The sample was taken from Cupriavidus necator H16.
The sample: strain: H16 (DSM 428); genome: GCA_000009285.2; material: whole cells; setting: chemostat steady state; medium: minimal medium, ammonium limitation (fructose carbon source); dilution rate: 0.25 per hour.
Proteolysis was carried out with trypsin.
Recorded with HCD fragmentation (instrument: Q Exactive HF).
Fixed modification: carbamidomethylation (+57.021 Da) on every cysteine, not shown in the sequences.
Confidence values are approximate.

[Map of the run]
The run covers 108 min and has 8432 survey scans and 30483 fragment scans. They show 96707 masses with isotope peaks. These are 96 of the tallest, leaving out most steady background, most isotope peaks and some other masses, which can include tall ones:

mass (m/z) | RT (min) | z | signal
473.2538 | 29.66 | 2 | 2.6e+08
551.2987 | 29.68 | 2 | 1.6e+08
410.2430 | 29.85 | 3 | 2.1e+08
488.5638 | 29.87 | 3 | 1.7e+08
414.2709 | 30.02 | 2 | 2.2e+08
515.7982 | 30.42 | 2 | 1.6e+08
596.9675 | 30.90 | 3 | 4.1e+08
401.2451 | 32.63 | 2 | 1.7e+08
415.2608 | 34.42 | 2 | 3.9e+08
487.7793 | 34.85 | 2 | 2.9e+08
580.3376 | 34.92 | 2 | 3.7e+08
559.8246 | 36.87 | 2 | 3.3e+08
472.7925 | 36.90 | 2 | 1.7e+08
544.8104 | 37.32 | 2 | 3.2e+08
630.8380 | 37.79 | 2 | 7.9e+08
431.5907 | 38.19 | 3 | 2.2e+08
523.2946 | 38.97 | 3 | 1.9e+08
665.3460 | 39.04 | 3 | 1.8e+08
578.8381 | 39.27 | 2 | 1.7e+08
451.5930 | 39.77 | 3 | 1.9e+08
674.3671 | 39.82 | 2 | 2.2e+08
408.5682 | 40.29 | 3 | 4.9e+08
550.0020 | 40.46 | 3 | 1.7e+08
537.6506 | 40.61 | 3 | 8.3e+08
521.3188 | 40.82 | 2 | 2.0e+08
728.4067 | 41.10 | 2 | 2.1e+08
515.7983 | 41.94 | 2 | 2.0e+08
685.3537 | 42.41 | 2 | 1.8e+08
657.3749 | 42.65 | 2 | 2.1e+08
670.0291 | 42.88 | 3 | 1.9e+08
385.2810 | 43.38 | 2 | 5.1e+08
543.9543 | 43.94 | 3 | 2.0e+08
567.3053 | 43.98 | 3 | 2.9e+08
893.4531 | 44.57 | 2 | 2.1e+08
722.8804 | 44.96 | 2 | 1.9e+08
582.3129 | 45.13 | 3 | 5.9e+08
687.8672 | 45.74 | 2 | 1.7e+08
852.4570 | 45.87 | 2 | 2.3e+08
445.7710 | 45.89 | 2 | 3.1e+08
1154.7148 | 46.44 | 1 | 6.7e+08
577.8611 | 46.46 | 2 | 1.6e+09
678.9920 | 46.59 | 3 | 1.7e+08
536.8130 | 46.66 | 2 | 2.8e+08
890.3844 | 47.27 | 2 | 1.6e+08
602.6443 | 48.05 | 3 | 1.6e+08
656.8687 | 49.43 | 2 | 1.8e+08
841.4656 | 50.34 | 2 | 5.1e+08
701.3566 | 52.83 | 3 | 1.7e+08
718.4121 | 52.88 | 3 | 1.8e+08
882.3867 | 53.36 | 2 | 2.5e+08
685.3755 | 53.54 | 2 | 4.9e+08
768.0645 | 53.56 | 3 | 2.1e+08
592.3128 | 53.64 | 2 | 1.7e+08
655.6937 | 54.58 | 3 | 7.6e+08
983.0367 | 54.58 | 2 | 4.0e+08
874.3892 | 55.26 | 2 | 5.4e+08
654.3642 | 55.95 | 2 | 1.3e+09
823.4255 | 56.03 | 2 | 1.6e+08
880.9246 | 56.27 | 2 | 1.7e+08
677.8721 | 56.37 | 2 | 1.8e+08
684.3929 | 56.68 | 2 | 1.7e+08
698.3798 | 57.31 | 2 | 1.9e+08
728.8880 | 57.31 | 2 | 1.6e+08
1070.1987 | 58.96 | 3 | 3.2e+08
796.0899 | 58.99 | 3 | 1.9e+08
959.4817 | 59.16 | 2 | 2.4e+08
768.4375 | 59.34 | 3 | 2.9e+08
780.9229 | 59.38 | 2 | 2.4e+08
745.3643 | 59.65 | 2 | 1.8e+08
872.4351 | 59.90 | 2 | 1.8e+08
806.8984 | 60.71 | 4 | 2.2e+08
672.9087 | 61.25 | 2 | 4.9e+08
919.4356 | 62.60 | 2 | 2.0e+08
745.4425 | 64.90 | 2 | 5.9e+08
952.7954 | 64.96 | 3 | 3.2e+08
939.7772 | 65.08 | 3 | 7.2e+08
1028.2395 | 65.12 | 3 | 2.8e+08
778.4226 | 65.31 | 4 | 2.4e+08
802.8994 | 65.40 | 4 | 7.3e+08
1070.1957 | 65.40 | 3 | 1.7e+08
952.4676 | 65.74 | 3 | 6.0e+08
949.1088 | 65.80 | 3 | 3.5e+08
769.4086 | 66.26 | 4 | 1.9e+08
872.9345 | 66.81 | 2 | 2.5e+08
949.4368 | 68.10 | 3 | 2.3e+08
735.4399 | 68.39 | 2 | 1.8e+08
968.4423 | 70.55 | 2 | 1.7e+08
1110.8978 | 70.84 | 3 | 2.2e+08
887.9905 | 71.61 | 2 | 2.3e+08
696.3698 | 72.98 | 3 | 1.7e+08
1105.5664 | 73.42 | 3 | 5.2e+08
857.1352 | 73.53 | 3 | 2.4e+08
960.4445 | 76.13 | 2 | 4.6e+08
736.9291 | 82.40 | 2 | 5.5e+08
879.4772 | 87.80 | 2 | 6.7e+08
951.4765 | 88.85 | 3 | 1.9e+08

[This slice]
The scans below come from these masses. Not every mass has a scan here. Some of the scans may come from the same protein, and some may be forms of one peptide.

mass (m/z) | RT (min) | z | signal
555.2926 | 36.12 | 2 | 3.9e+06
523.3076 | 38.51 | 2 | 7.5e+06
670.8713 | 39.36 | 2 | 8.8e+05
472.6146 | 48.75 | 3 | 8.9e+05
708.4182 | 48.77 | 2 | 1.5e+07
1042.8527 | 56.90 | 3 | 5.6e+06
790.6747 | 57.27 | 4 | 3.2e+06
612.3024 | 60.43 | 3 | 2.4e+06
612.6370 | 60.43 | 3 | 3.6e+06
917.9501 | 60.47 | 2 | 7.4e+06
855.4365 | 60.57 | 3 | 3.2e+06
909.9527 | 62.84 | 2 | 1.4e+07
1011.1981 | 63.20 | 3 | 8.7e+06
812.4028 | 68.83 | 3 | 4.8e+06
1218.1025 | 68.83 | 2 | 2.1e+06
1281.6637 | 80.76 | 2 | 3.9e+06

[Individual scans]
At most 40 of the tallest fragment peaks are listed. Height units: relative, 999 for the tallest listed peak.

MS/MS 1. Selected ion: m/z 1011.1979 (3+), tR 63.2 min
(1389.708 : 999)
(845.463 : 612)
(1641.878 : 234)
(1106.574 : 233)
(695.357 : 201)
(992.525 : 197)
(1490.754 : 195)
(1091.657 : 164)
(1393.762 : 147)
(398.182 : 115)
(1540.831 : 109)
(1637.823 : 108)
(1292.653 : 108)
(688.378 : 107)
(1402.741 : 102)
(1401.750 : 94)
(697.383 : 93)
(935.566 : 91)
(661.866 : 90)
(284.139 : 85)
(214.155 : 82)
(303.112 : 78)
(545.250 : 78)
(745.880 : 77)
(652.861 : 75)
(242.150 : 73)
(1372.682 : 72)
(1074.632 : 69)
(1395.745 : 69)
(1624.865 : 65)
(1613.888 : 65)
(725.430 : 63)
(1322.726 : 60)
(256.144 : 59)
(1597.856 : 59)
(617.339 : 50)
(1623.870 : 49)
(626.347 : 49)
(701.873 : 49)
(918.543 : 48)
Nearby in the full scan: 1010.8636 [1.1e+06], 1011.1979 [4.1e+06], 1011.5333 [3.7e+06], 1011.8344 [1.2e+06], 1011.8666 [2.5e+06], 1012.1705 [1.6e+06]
Annotation: 845.463 is y7, 992.525 is y8, 1106.574 is y9, 1292.653 is y10, 1389.708 is y11, 695.357 is y11^2, 1490.754 is y12, 745.880 is y12^2, 1637.823 is y13, 242.150 is b2, 725.430 is b6, 935.566 is b8, 1091.657 is b10, 626.347 is b11^2, 1322.726 is b12, 661.866 is b12^2, 1393.762 is b13, 697.383 is b13^2, 1540.831 is b14, 1641.878 is b15, 1372.682 is y11-NH3, 918.543 is b8-NH3, 1074.632 is b10-NH3, 617.339 is b11-H2O^2, 652.861 is b12-H2O^2, 688.378 is b13-H2O^2, 1623.870 is b15-H2O, 1624.865 is b15-NH3, 214.155 is a2, 1613.888 is a15, 256.144 is internal PW-CO, 284.139 is internal PW, 303.112 is internal CAA, 398.182 is internal PWN, 545.250 is internal PWNF
Potential peptides:
- QIVVREPIGVCAAFTPWNFPFNQAIR with an M+1 precursor (0.99)
From: NAD-dependent succinate-semialdehyde dehydrogenase (gabD4, Q0JZI5)

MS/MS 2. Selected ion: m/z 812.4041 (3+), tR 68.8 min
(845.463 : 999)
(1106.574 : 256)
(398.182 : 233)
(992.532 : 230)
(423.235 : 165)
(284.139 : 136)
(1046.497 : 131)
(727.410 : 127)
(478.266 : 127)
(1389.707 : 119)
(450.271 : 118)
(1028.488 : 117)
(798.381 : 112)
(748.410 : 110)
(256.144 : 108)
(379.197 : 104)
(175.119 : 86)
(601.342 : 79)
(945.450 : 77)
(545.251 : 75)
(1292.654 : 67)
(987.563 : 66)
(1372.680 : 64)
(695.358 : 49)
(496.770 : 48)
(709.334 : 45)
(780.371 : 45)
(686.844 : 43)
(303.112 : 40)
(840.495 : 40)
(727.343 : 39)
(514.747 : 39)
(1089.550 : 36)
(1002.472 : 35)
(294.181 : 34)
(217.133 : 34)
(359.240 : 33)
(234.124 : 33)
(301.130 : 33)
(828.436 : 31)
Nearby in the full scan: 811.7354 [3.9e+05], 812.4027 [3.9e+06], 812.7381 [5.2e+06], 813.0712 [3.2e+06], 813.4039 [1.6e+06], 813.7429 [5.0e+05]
Annotation: 175.119 is y1, 359.240 is y3, 601.342 is y5, 748.410 is y6, 845.463 is y7, 423.235 is y7^2, 992.532 is y8, 496.770 is y8^2, 1106.574 is y9, 1292.654 is y10, 1389.707 is y11, 695.358 is y11^2, 727.343 is b7, 798.381 is b8, 945.450 is b9, 1046.497 is b10, 828.436 is y7-NH3, 1089.550 is y9-NH3, 1372.680 is y11-NH3, 686.844 is y11-NH3^2, 379.197 is b4-H2O, 478.266 is b5-H2O, 709.334 is b7-H2O, 780.371 is b8-H2O, 1028.488 is b10-H2O, 256.144 is internal PW-CO, 284.139 is internal PW, 301.130 is internal WN, 303.112 is internal CAA, 398.182 is internal PWN, 545.251 is internal PWNF
Potential peptides:
- EPIGVCAAFTPWNFPFNQAIR (0.99)
From: NAD-dependent succinate-semialdehyde dehydrogenase (gabD4, Q0JZI5)

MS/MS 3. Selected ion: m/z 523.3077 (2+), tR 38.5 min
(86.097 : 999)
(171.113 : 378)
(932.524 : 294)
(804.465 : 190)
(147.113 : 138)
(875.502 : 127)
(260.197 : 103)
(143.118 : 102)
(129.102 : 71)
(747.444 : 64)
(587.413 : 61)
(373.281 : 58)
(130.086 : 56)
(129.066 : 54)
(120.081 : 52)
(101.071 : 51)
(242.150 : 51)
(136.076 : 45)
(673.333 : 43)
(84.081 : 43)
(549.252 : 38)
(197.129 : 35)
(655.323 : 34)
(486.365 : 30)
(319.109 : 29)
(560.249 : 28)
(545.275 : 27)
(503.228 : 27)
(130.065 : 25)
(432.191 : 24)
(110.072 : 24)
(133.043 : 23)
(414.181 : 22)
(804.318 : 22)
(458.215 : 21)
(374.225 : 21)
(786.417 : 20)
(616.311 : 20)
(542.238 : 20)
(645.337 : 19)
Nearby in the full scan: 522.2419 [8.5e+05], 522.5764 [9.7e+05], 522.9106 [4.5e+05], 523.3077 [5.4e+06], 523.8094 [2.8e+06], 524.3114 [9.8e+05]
Annotation: 147.113 is y1, 260.197 is y2, 373.281 is y3, 486.365 is y4, 587.413 is y5, 747.444 is y6, 374.225 is y6^2, 804.465 is y7, 875.502 is y8, 932.524 is y9, 171.113 is b2, 242.150 is b3, 560.249 is b6, 673.333 is b7, 786.417 is b8, 129.102 is y1-H2O, 130.086 is y1-NH3, 542.238 is b6-H2O, 655.323 is b7-H2O, 143.118 is a2, 645.337 is a7, 101.071 is internal GA-CO, 129.066 is internal GA, 319.109 is internal GCT, 432.191 is internal GCTL, 84.081 is immonium K-NH3, 86.097 is immonium L/I, 133.043 is immonium C(cam)
Potential peptides:
- LGAGCTLILK (0.99)
From: NAD-dependent succinate-semialdehyde dehydrogenase (gabD4, Q0JZI5)

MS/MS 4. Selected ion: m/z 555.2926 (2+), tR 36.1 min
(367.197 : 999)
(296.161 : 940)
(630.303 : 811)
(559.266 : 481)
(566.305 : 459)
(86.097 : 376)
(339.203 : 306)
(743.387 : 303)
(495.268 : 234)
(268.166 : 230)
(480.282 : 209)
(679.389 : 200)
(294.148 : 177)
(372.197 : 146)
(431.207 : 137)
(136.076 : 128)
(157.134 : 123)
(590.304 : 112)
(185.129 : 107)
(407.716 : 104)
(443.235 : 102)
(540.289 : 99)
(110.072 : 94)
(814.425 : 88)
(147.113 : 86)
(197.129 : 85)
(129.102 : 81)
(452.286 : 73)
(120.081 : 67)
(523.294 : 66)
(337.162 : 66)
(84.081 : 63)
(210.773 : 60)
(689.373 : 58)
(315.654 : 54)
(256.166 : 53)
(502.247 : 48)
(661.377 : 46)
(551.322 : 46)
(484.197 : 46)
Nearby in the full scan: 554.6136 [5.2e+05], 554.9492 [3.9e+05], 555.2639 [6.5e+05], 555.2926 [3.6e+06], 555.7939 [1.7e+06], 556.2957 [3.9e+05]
Annotation: 147.113 is y1, 294.148 is y2, 431.207 is y3, 502.247 is y4, 559.266 is y5, 630.303 is y6, 315.654 is y6^2, 743.387 is y7, 372.197 is y7^2, 814.425 is y8, 407.716 is y8^2, 443.235 is y9^2, 296.161 is b3, 367.197 is b4, 480.282 is b5, 551.322 is b6, 129.102 is y1-H2O, 495.268 is y5-CH4SO, 566.305 is y6-CH4SO, 679.389 is y7-CH4SO, 197.129 is a2, 268.166 is a3, 339.203 is a4, 452.286 is a5, 523.294 is precursor-CH4SO^2, 157.134 is internal LA-CO, 185.129 is internal LA, 256.166 is internal LAA, 337.162 is internal AGAH, 84.081 is immonium K-NH3, 86.097 is immonium L/I, 110.072 is immonium H
Potential peptides:
- (-17.03)-QLAALAGAHM(+15.99)K (0.99)
From: NAD-dependent succinate-semialdehyde dehydrogenase (gabD4, Q0JZI5)

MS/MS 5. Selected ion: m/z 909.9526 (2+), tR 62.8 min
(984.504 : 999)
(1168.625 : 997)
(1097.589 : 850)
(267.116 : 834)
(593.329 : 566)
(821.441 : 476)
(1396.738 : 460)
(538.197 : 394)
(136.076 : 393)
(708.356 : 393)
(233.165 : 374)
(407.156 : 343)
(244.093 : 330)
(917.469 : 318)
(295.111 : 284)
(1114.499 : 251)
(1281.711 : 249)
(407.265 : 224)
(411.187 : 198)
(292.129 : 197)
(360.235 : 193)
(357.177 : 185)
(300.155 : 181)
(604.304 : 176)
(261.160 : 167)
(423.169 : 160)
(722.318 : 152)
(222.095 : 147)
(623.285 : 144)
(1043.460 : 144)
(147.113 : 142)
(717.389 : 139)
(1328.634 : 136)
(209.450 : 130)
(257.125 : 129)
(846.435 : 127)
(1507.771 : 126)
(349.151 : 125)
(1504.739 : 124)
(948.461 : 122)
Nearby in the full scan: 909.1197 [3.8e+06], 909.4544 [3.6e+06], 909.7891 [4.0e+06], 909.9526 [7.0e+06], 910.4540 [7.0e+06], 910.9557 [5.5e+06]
Annotation: 147.113 is y1, 407.265 is y3, 593.329 is y5, 708.356 is y6, 821.441 is y7, 984.504 is y8, 1097.589 is y9, 1168.625 is y10, 1281.711 is y11, 1396.738 is y12, 295.111 is b2, 423.169 is b3, 538.197 is b4, 722.318 is b6, 1507.771 is y13-NH3, 267.116 is a2, 233.165 is internal FI-CO, 244.093 is internal QD, 261.160 is internal FI, 292.129 is internal YQ, 300.155 is internal DLA, 357.177 is internal QDL, 407.156 is internal YQD, 136.076 is immonium Y
Potential peptides:
- MYQDLALYIDGEFIK (0.99)
From: NAD-dependent succinate-semialdehyde dehydrogenase (gabD4, Q0JZI5)

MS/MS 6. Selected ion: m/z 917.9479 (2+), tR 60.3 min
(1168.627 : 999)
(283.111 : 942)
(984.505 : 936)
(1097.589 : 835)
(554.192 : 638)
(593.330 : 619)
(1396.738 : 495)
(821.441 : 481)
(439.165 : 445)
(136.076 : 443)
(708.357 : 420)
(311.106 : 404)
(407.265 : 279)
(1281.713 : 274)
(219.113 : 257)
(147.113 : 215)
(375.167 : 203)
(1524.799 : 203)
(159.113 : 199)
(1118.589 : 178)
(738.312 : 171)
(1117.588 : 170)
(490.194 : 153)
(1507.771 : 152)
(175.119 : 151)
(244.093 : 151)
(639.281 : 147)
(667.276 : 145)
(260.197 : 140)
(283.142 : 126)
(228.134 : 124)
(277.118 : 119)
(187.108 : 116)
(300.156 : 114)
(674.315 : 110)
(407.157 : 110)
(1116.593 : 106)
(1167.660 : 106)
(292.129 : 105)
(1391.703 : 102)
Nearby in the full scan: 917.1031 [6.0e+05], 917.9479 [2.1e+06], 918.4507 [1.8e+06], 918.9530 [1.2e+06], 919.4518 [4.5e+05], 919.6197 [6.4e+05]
Against scan 5, this peptide measures about 15.99 Da heavier. Shared peaks include that scan's y5, y6, y7, y8, y9, y10, y11 and y12. Moved by the same mass: scan 5's b2 to 311.106, b3 to 439.165, b4 to 554.192, b6 to 738.312.
Annotation: 147.113 is y1, 260.197 is y2, 407.265 is y3, 593.330 is y5, 708.357 is y6, 821.441 is y7, 984.505 is y8, 1097.589 is y9, 1168.627 is y10, 1281.713 is y11, 1396.738 is y12, 1524.799 is y13, 311.106 is b2, 439.165 is b3, 554.192 is b4, 667.276 is b5, 738.312 is b6, 1507.771 is y13-NH3, 375.167 is b3-CH4SO, 490.194 is b4-CH4SO, 674.315 is b6-CH4SO, 283.111 is a2, 639.281 is a5, 244.093 is internal QD, 277.118 is internal EF, 292.129 is internal YQ, 300.156 is internal DLA, 407.157 is internal YQD, 136.076 is immonium Y
Potential peptides:
- M(+15.99)YQDLALYIDGEFIK (0.99)
From: NAD-dependent succinate-semialdehyde dehydrogenase (gabD4, Q0JZI5)

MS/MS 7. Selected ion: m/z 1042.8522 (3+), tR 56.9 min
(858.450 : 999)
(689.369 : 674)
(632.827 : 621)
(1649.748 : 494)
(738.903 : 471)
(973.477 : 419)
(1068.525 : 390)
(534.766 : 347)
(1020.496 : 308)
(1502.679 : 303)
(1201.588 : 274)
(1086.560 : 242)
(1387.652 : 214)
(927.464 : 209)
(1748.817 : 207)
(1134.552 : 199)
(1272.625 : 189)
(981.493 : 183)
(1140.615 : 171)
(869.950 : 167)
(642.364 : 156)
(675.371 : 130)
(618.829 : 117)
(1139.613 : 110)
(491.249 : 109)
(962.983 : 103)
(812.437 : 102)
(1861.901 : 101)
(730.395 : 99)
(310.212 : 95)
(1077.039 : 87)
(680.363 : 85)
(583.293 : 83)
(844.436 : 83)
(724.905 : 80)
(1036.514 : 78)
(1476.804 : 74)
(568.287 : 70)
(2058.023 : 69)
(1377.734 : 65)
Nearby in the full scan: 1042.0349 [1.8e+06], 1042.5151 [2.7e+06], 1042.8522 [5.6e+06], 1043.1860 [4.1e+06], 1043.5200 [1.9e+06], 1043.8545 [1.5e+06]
Annotation: 858.450 is y8, 973.477 is y9, 1086.560 is y10, 1201.588 is y11, 1272.625 is y12, 1387.652 is y13, 1502.679 is y14, 1649.748 is y15, 1748.817 is y16, 1861.901 is y17, 2058.023 is y19, 730.395 is b6, 844.436 is b8, 981.493 is b9, 491.249 is b9^2, 1068.525 is b10, 534.766 is b10^2, 583.293 is b11^2, 632.827 is b12^2, 1377.734 is b13, 689.369 is b13^2, 1476.804 is b14, 738.903 is b14^2, 812.437 is b15^2, 869.950 is b16^2, 927.464 is b17^2, 962.983 is b18^2, 1020.496 is b19^2, 1077.039 is b20^2, 1134.552 is b21^2, 680.363 is b13-H2O^2, 1036.514 is precursor-H2O^3, 310.212 is internal PVL
Potential peptides:
- RVTMELGGHSPVLVFDDADIDPAAEMLAR with an M+1 precursor (0.99)
From: NAD-dependent succinate-semialdehyde dehydrogenase (gabD4, Q0JZI5)

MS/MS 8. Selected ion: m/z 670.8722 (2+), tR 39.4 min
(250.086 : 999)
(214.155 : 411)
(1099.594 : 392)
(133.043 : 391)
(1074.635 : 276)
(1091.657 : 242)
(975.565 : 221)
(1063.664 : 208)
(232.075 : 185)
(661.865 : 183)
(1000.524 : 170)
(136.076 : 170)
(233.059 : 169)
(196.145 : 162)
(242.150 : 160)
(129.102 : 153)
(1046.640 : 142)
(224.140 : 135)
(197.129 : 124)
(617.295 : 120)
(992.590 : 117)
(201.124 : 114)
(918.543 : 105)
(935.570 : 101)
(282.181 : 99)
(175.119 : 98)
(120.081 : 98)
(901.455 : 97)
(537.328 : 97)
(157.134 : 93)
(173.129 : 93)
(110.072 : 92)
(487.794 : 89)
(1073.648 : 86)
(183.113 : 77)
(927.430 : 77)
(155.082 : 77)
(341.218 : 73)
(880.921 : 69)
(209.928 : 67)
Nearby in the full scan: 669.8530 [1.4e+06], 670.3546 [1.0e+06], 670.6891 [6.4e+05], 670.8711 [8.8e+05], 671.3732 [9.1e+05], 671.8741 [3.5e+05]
Annotation: 250.086 is y2, 901.455 is y8, 1000.524 is y9, 1099.594 is y10, 242.150 is b2, 341.218 is b3, 935.570 is b8, 992.590 is b9, 1091.657 is b10, 232.075 is y2-H2O, 224.140 is b2-H2O, 918.543 is b8-NH3, 975.565 is b9-NH3, 487.794 is b9-H2O^2, 1073.648 is b10-H2O, 1074.635 is b10-NH3, 537.328 is b10-H2O^2, 214.155 is a2, 1063.664 is a10, 661.865 is precursor-H2O^2, 133.043 is immonium C(cam)
Potential peptides:
- QIVVREPIGVCA (0.99)
From: NAD-dependent succinate-semialdehyde dehydrogenase (gabD4, Q0JZI5)

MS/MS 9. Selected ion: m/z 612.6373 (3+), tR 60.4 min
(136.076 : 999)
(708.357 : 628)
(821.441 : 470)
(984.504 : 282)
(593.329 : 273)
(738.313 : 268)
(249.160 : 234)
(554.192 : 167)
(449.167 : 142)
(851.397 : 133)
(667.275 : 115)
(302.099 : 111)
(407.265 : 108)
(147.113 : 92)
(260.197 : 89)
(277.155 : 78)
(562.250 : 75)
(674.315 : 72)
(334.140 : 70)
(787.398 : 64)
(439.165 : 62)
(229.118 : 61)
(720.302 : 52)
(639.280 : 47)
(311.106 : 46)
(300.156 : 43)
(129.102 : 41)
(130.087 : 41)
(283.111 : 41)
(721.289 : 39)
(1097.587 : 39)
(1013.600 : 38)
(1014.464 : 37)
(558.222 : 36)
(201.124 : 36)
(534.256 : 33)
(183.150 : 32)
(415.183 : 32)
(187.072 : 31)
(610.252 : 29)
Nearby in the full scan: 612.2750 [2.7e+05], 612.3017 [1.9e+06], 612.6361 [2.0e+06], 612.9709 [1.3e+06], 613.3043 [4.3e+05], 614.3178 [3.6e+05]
Annotation: 147.113 is y1, 260.197 is y2, 407.265 is y3, 593.329 is y5, 708.357 is y6, 821.441 is y7, 984.504 is y8, 1097.587 is y9, 311.106 is b2, 439.165 is b3, 554.192 is b4, 667.275 is b5, 738.313 is b6, 851.397 is b7, 1014.464 is b8, 129.102 is y1-H2O, 130.087 is y1-NH3, 674.315 is b6-CH4SO, 720.302 is b6-H2O, 721.289 is b6-NH3, 787.398 is b7-CH4SO, 283.111 is a2, 639.280 is a5, 187.072 is internal GE, 201.124 is internal DL-CO, 229.118 is internal DL, 249.160 is internal LY-CO, 277.155 is internal LY, 300.156 is internal DLA, 302.099 is internal DGE, 334.140 is internal GEF, 415.183 is internal IDGE, 449.167 is internal DGEF, 136.076 is immonium Y
Potential peptides:
- M(+15.99)YQDLALYIDGEFIK with an M+1 precursor (0.99)
From: NAD-dependent succinate-semialdehyde dehydrogenase (gabD4, Q0JZI5)

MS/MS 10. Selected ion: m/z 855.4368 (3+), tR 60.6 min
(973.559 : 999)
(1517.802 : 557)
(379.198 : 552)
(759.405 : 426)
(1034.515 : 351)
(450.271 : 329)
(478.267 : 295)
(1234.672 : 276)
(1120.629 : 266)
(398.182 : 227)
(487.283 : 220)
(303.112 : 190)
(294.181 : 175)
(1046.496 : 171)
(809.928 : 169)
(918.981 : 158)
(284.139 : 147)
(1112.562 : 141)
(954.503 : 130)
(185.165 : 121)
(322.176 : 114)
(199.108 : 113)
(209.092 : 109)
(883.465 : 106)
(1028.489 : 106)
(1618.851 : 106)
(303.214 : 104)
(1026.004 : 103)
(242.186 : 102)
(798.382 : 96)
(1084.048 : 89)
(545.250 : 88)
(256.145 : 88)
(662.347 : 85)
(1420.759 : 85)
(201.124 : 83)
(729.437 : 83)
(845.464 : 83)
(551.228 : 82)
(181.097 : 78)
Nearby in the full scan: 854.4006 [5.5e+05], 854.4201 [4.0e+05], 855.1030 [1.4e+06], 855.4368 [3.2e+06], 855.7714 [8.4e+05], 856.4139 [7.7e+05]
Annotation: 303.214 is y2, 729.437 is y6, 973.559 is y8, 487.283 is y8^2, 1120.629 is y9, 1234.672 is y10, 1420.759 is y11, 1517.802 is y12, 759.405 is y12^2, 1618.851 is y13, 809.928 is y13^2, 883.465 is y14^2, 918.981 is y15^2, 954.503 is y16^2, 1034.515 is y17^2, 1084.048 is y18^2, 1112.562 is y19^2, 798.382 is b8, 1046.496 is b10, 1026.004 is y17-NH3^2, 209.092 is b2-H2O, 322.176 is b3-H2O, 379.198 is b4-H2O, 478.267 is b5-H2O, 1028.489 is b10-H2O, 199.108 is a2, 256.145 is internal PW-CO, 284.139 is internal PW, 303.112 is internal CAA, 398.182 is internal PWN, 545.250 is internal PWNF
Potential peptides:
- EPIGVCAAFTPWNFPFNQAIRK with an M+1 precursor (0.99)
From: NAD-dependent succinate-semialdehyde dehydrogenase (gabD4, Q0JZI5)

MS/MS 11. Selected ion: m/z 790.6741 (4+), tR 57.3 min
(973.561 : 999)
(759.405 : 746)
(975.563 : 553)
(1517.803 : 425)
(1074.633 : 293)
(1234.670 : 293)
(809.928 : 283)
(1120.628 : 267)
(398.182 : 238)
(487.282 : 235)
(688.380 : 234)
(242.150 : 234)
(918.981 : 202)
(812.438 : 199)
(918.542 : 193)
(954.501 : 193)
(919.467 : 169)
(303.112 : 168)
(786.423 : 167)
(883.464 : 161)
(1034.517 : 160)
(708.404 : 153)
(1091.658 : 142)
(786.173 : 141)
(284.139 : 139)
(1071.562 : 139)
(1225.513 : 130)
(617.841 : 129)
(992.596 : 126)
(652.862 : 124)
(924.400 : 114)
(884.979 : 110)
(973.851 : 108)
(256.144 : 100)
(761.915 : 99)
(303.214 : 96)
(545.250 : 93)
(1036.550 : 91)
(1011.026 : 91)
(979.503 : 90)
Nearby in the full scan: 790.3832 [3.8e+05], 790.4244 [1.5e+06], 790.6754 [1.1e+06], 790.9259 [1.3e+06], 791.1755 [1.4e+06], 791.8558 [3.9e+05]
Annotation: 303.214 is y2, 973.561 is y8, 487.282 is y8^2, 1120.628 is y9, 1234.670 is y10, 617.841 is y10^2, 1517.803 is y12, 759.405 is y12^2, 809.928 is y13^2, 883.464 is y14^2, 918.981 is y15^2, 954.501 is y16^2, 1034.517 is y17^2, 242.150 is b2, 992.596 is b9, 1091.658 is b10, 708.404 is b6-NH3, 918.542 is b8-NH3, 975.563 is b9-NH3, 1074.633 is b10-NH3, 652.862 is b12-H2O^2, 688.380 is b13-H2O^2, 761.915 is b14-H2O^2, 812.438 is b15-H2O^2, 1011.026 is b18-H2O^2, 786.173 is precursor-NH3^4, 256.144 is internal PW-CO, 284.139 is internal PW, 303.112 is internal CAA, 398.182 is internal PWN, 545.250 is internal PWNF, 786.423 is precursor-NH3^4 isotope
Potential peptides:
- QIVVREPIGVCAAFTPWNFPFNQAIRK with an M+1 precursor (0.90)
From: NAD-dependent succinate-semialdehyde dehydrogenase (gabD4, Q0JZI5)

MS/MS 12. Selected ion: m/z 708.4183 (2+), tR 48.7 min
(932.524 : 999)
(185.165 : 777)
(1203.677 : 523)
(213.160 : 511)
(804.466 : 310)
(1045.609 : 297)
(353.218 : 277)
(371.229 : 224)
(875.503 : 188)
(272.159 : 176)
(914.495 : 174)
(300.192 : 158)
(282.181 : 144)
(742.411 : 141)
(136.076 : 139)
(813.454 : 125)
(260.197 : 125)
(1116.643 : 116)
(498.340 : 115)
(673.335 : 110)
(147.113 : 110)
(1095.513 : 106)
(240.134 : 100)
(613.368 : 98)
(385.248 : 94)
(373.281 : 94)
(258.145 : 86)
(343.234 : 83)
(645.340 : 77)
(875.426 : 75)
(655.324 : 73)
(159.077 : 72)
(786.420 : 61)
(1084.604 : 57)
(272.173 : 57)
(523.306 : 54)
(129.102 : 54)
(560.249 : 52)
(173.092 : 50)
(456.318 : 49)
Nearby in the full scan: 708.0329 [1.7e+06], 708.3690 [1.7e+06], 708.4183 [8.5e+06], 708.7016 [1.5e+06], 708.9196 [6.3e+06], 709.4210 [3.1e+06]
Against scan 3, the neutral mass is about 370.22 Da heavier. Recurring here: that scan's y1, y2, y3, y7, y8 and y9.
Annotation: 147.113 is y1, 260.197 is y2, 373.281 is y3, 804.466 is y7, 875.503 is y8, 932.524 is y9, 1045.609 is y10, 523.306 is y10^2, 1116.643 is y11, 1203.677 is y12, 213.160 is b2, 300.192 is b3, 371.229 is b4, 129.102 is y1-H2O, 282.181 is b3-H2O, 353.218 is b4-H2O, 185.165 is a2, 343.234 is a4, 159.077 is internal SA, 240.134 is internal VSA-H2O, 258.145 is internal VSA, 272.159 is internal SAL
Potential peptides:
- IVSALGAGCTLILK (0.99)
From: NAD-dependent succinate-semialdehyde dehydrogenase (gabD4, Q0JZI5)
Likely co-fragmented peptide: IRDLM(+15.99)TEYGLTAEDILPR, 3+, precursor 708.03. Ions: 272.173 is y2, 498.340 is y4, 613.368 is y5, 645.340 is b5, 742.411 is y6, 875.426 is b7, 914.495 is y8, 1084.604 is y10, 1095.513 is b9

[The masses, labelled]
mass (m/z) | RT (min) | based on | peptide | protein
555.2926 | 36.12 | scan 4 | (-17.03)-QLAALAGAHM(+15.99)K | gabD4
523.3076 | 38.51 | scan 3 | LGAGCTLILK | gabD4
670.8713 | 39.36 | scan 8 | QIVVREPIGVCA | gabD4
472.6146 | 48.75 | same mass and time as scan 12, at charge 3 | IVSALGAGCTLILK | gabD4
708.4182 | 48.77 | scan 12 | IVSALGAGCTLILK | gabD4
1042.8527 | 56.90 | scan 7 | RVTMELGGHSPVLVFDDADIDPAAEMLAR with an M+1 precursor | gabD4
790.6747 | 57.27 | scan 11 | QIVVREPIGVCAAFTPWNFPFNQAIRK with an M+1 precursor | gabD4
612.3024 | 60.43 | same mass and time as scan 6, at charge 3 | M(+15.99)YQDLALYIDGEFIK | gabD4
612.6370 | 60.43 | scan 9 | M(+15.99)YQDLALYIDGEFIK with an M+1 precursor | gabD4
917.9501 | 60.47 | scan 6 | M(+15.99)YQDLALYIDGEFIK | gabD4
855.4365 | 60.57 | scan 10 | EPIGVCAAFTPWNFPFNQAIRK with an M+1 precursor | gabD4
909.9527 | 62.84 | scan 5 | MYQDLALYIDGEFIK | gabD4
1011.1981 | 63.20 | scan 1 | QIVVREPIGVCAAFTPWNFPFNQAIR with an M+1 precursor | gabD4
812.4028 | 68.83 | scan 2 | EPIGVCAAFTPWNFPFNQAIR | gabD4
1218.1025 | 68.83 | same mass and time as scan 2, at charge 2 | EPIGVCAAFTPWNFPFNQAIR | gabD4
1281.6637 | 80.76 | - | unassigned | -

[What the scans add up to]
- Scans 1, 2, 3, 4, 5, 6, 7, 8, 9, 10, 11 and 12: 10 peptides of NAD-dependent succinate-semialdehyde dehydrogenase (gabD4, Q0JZI5). These scans cover residues 1-15, 134-174 and 234-273 of its 475 residues.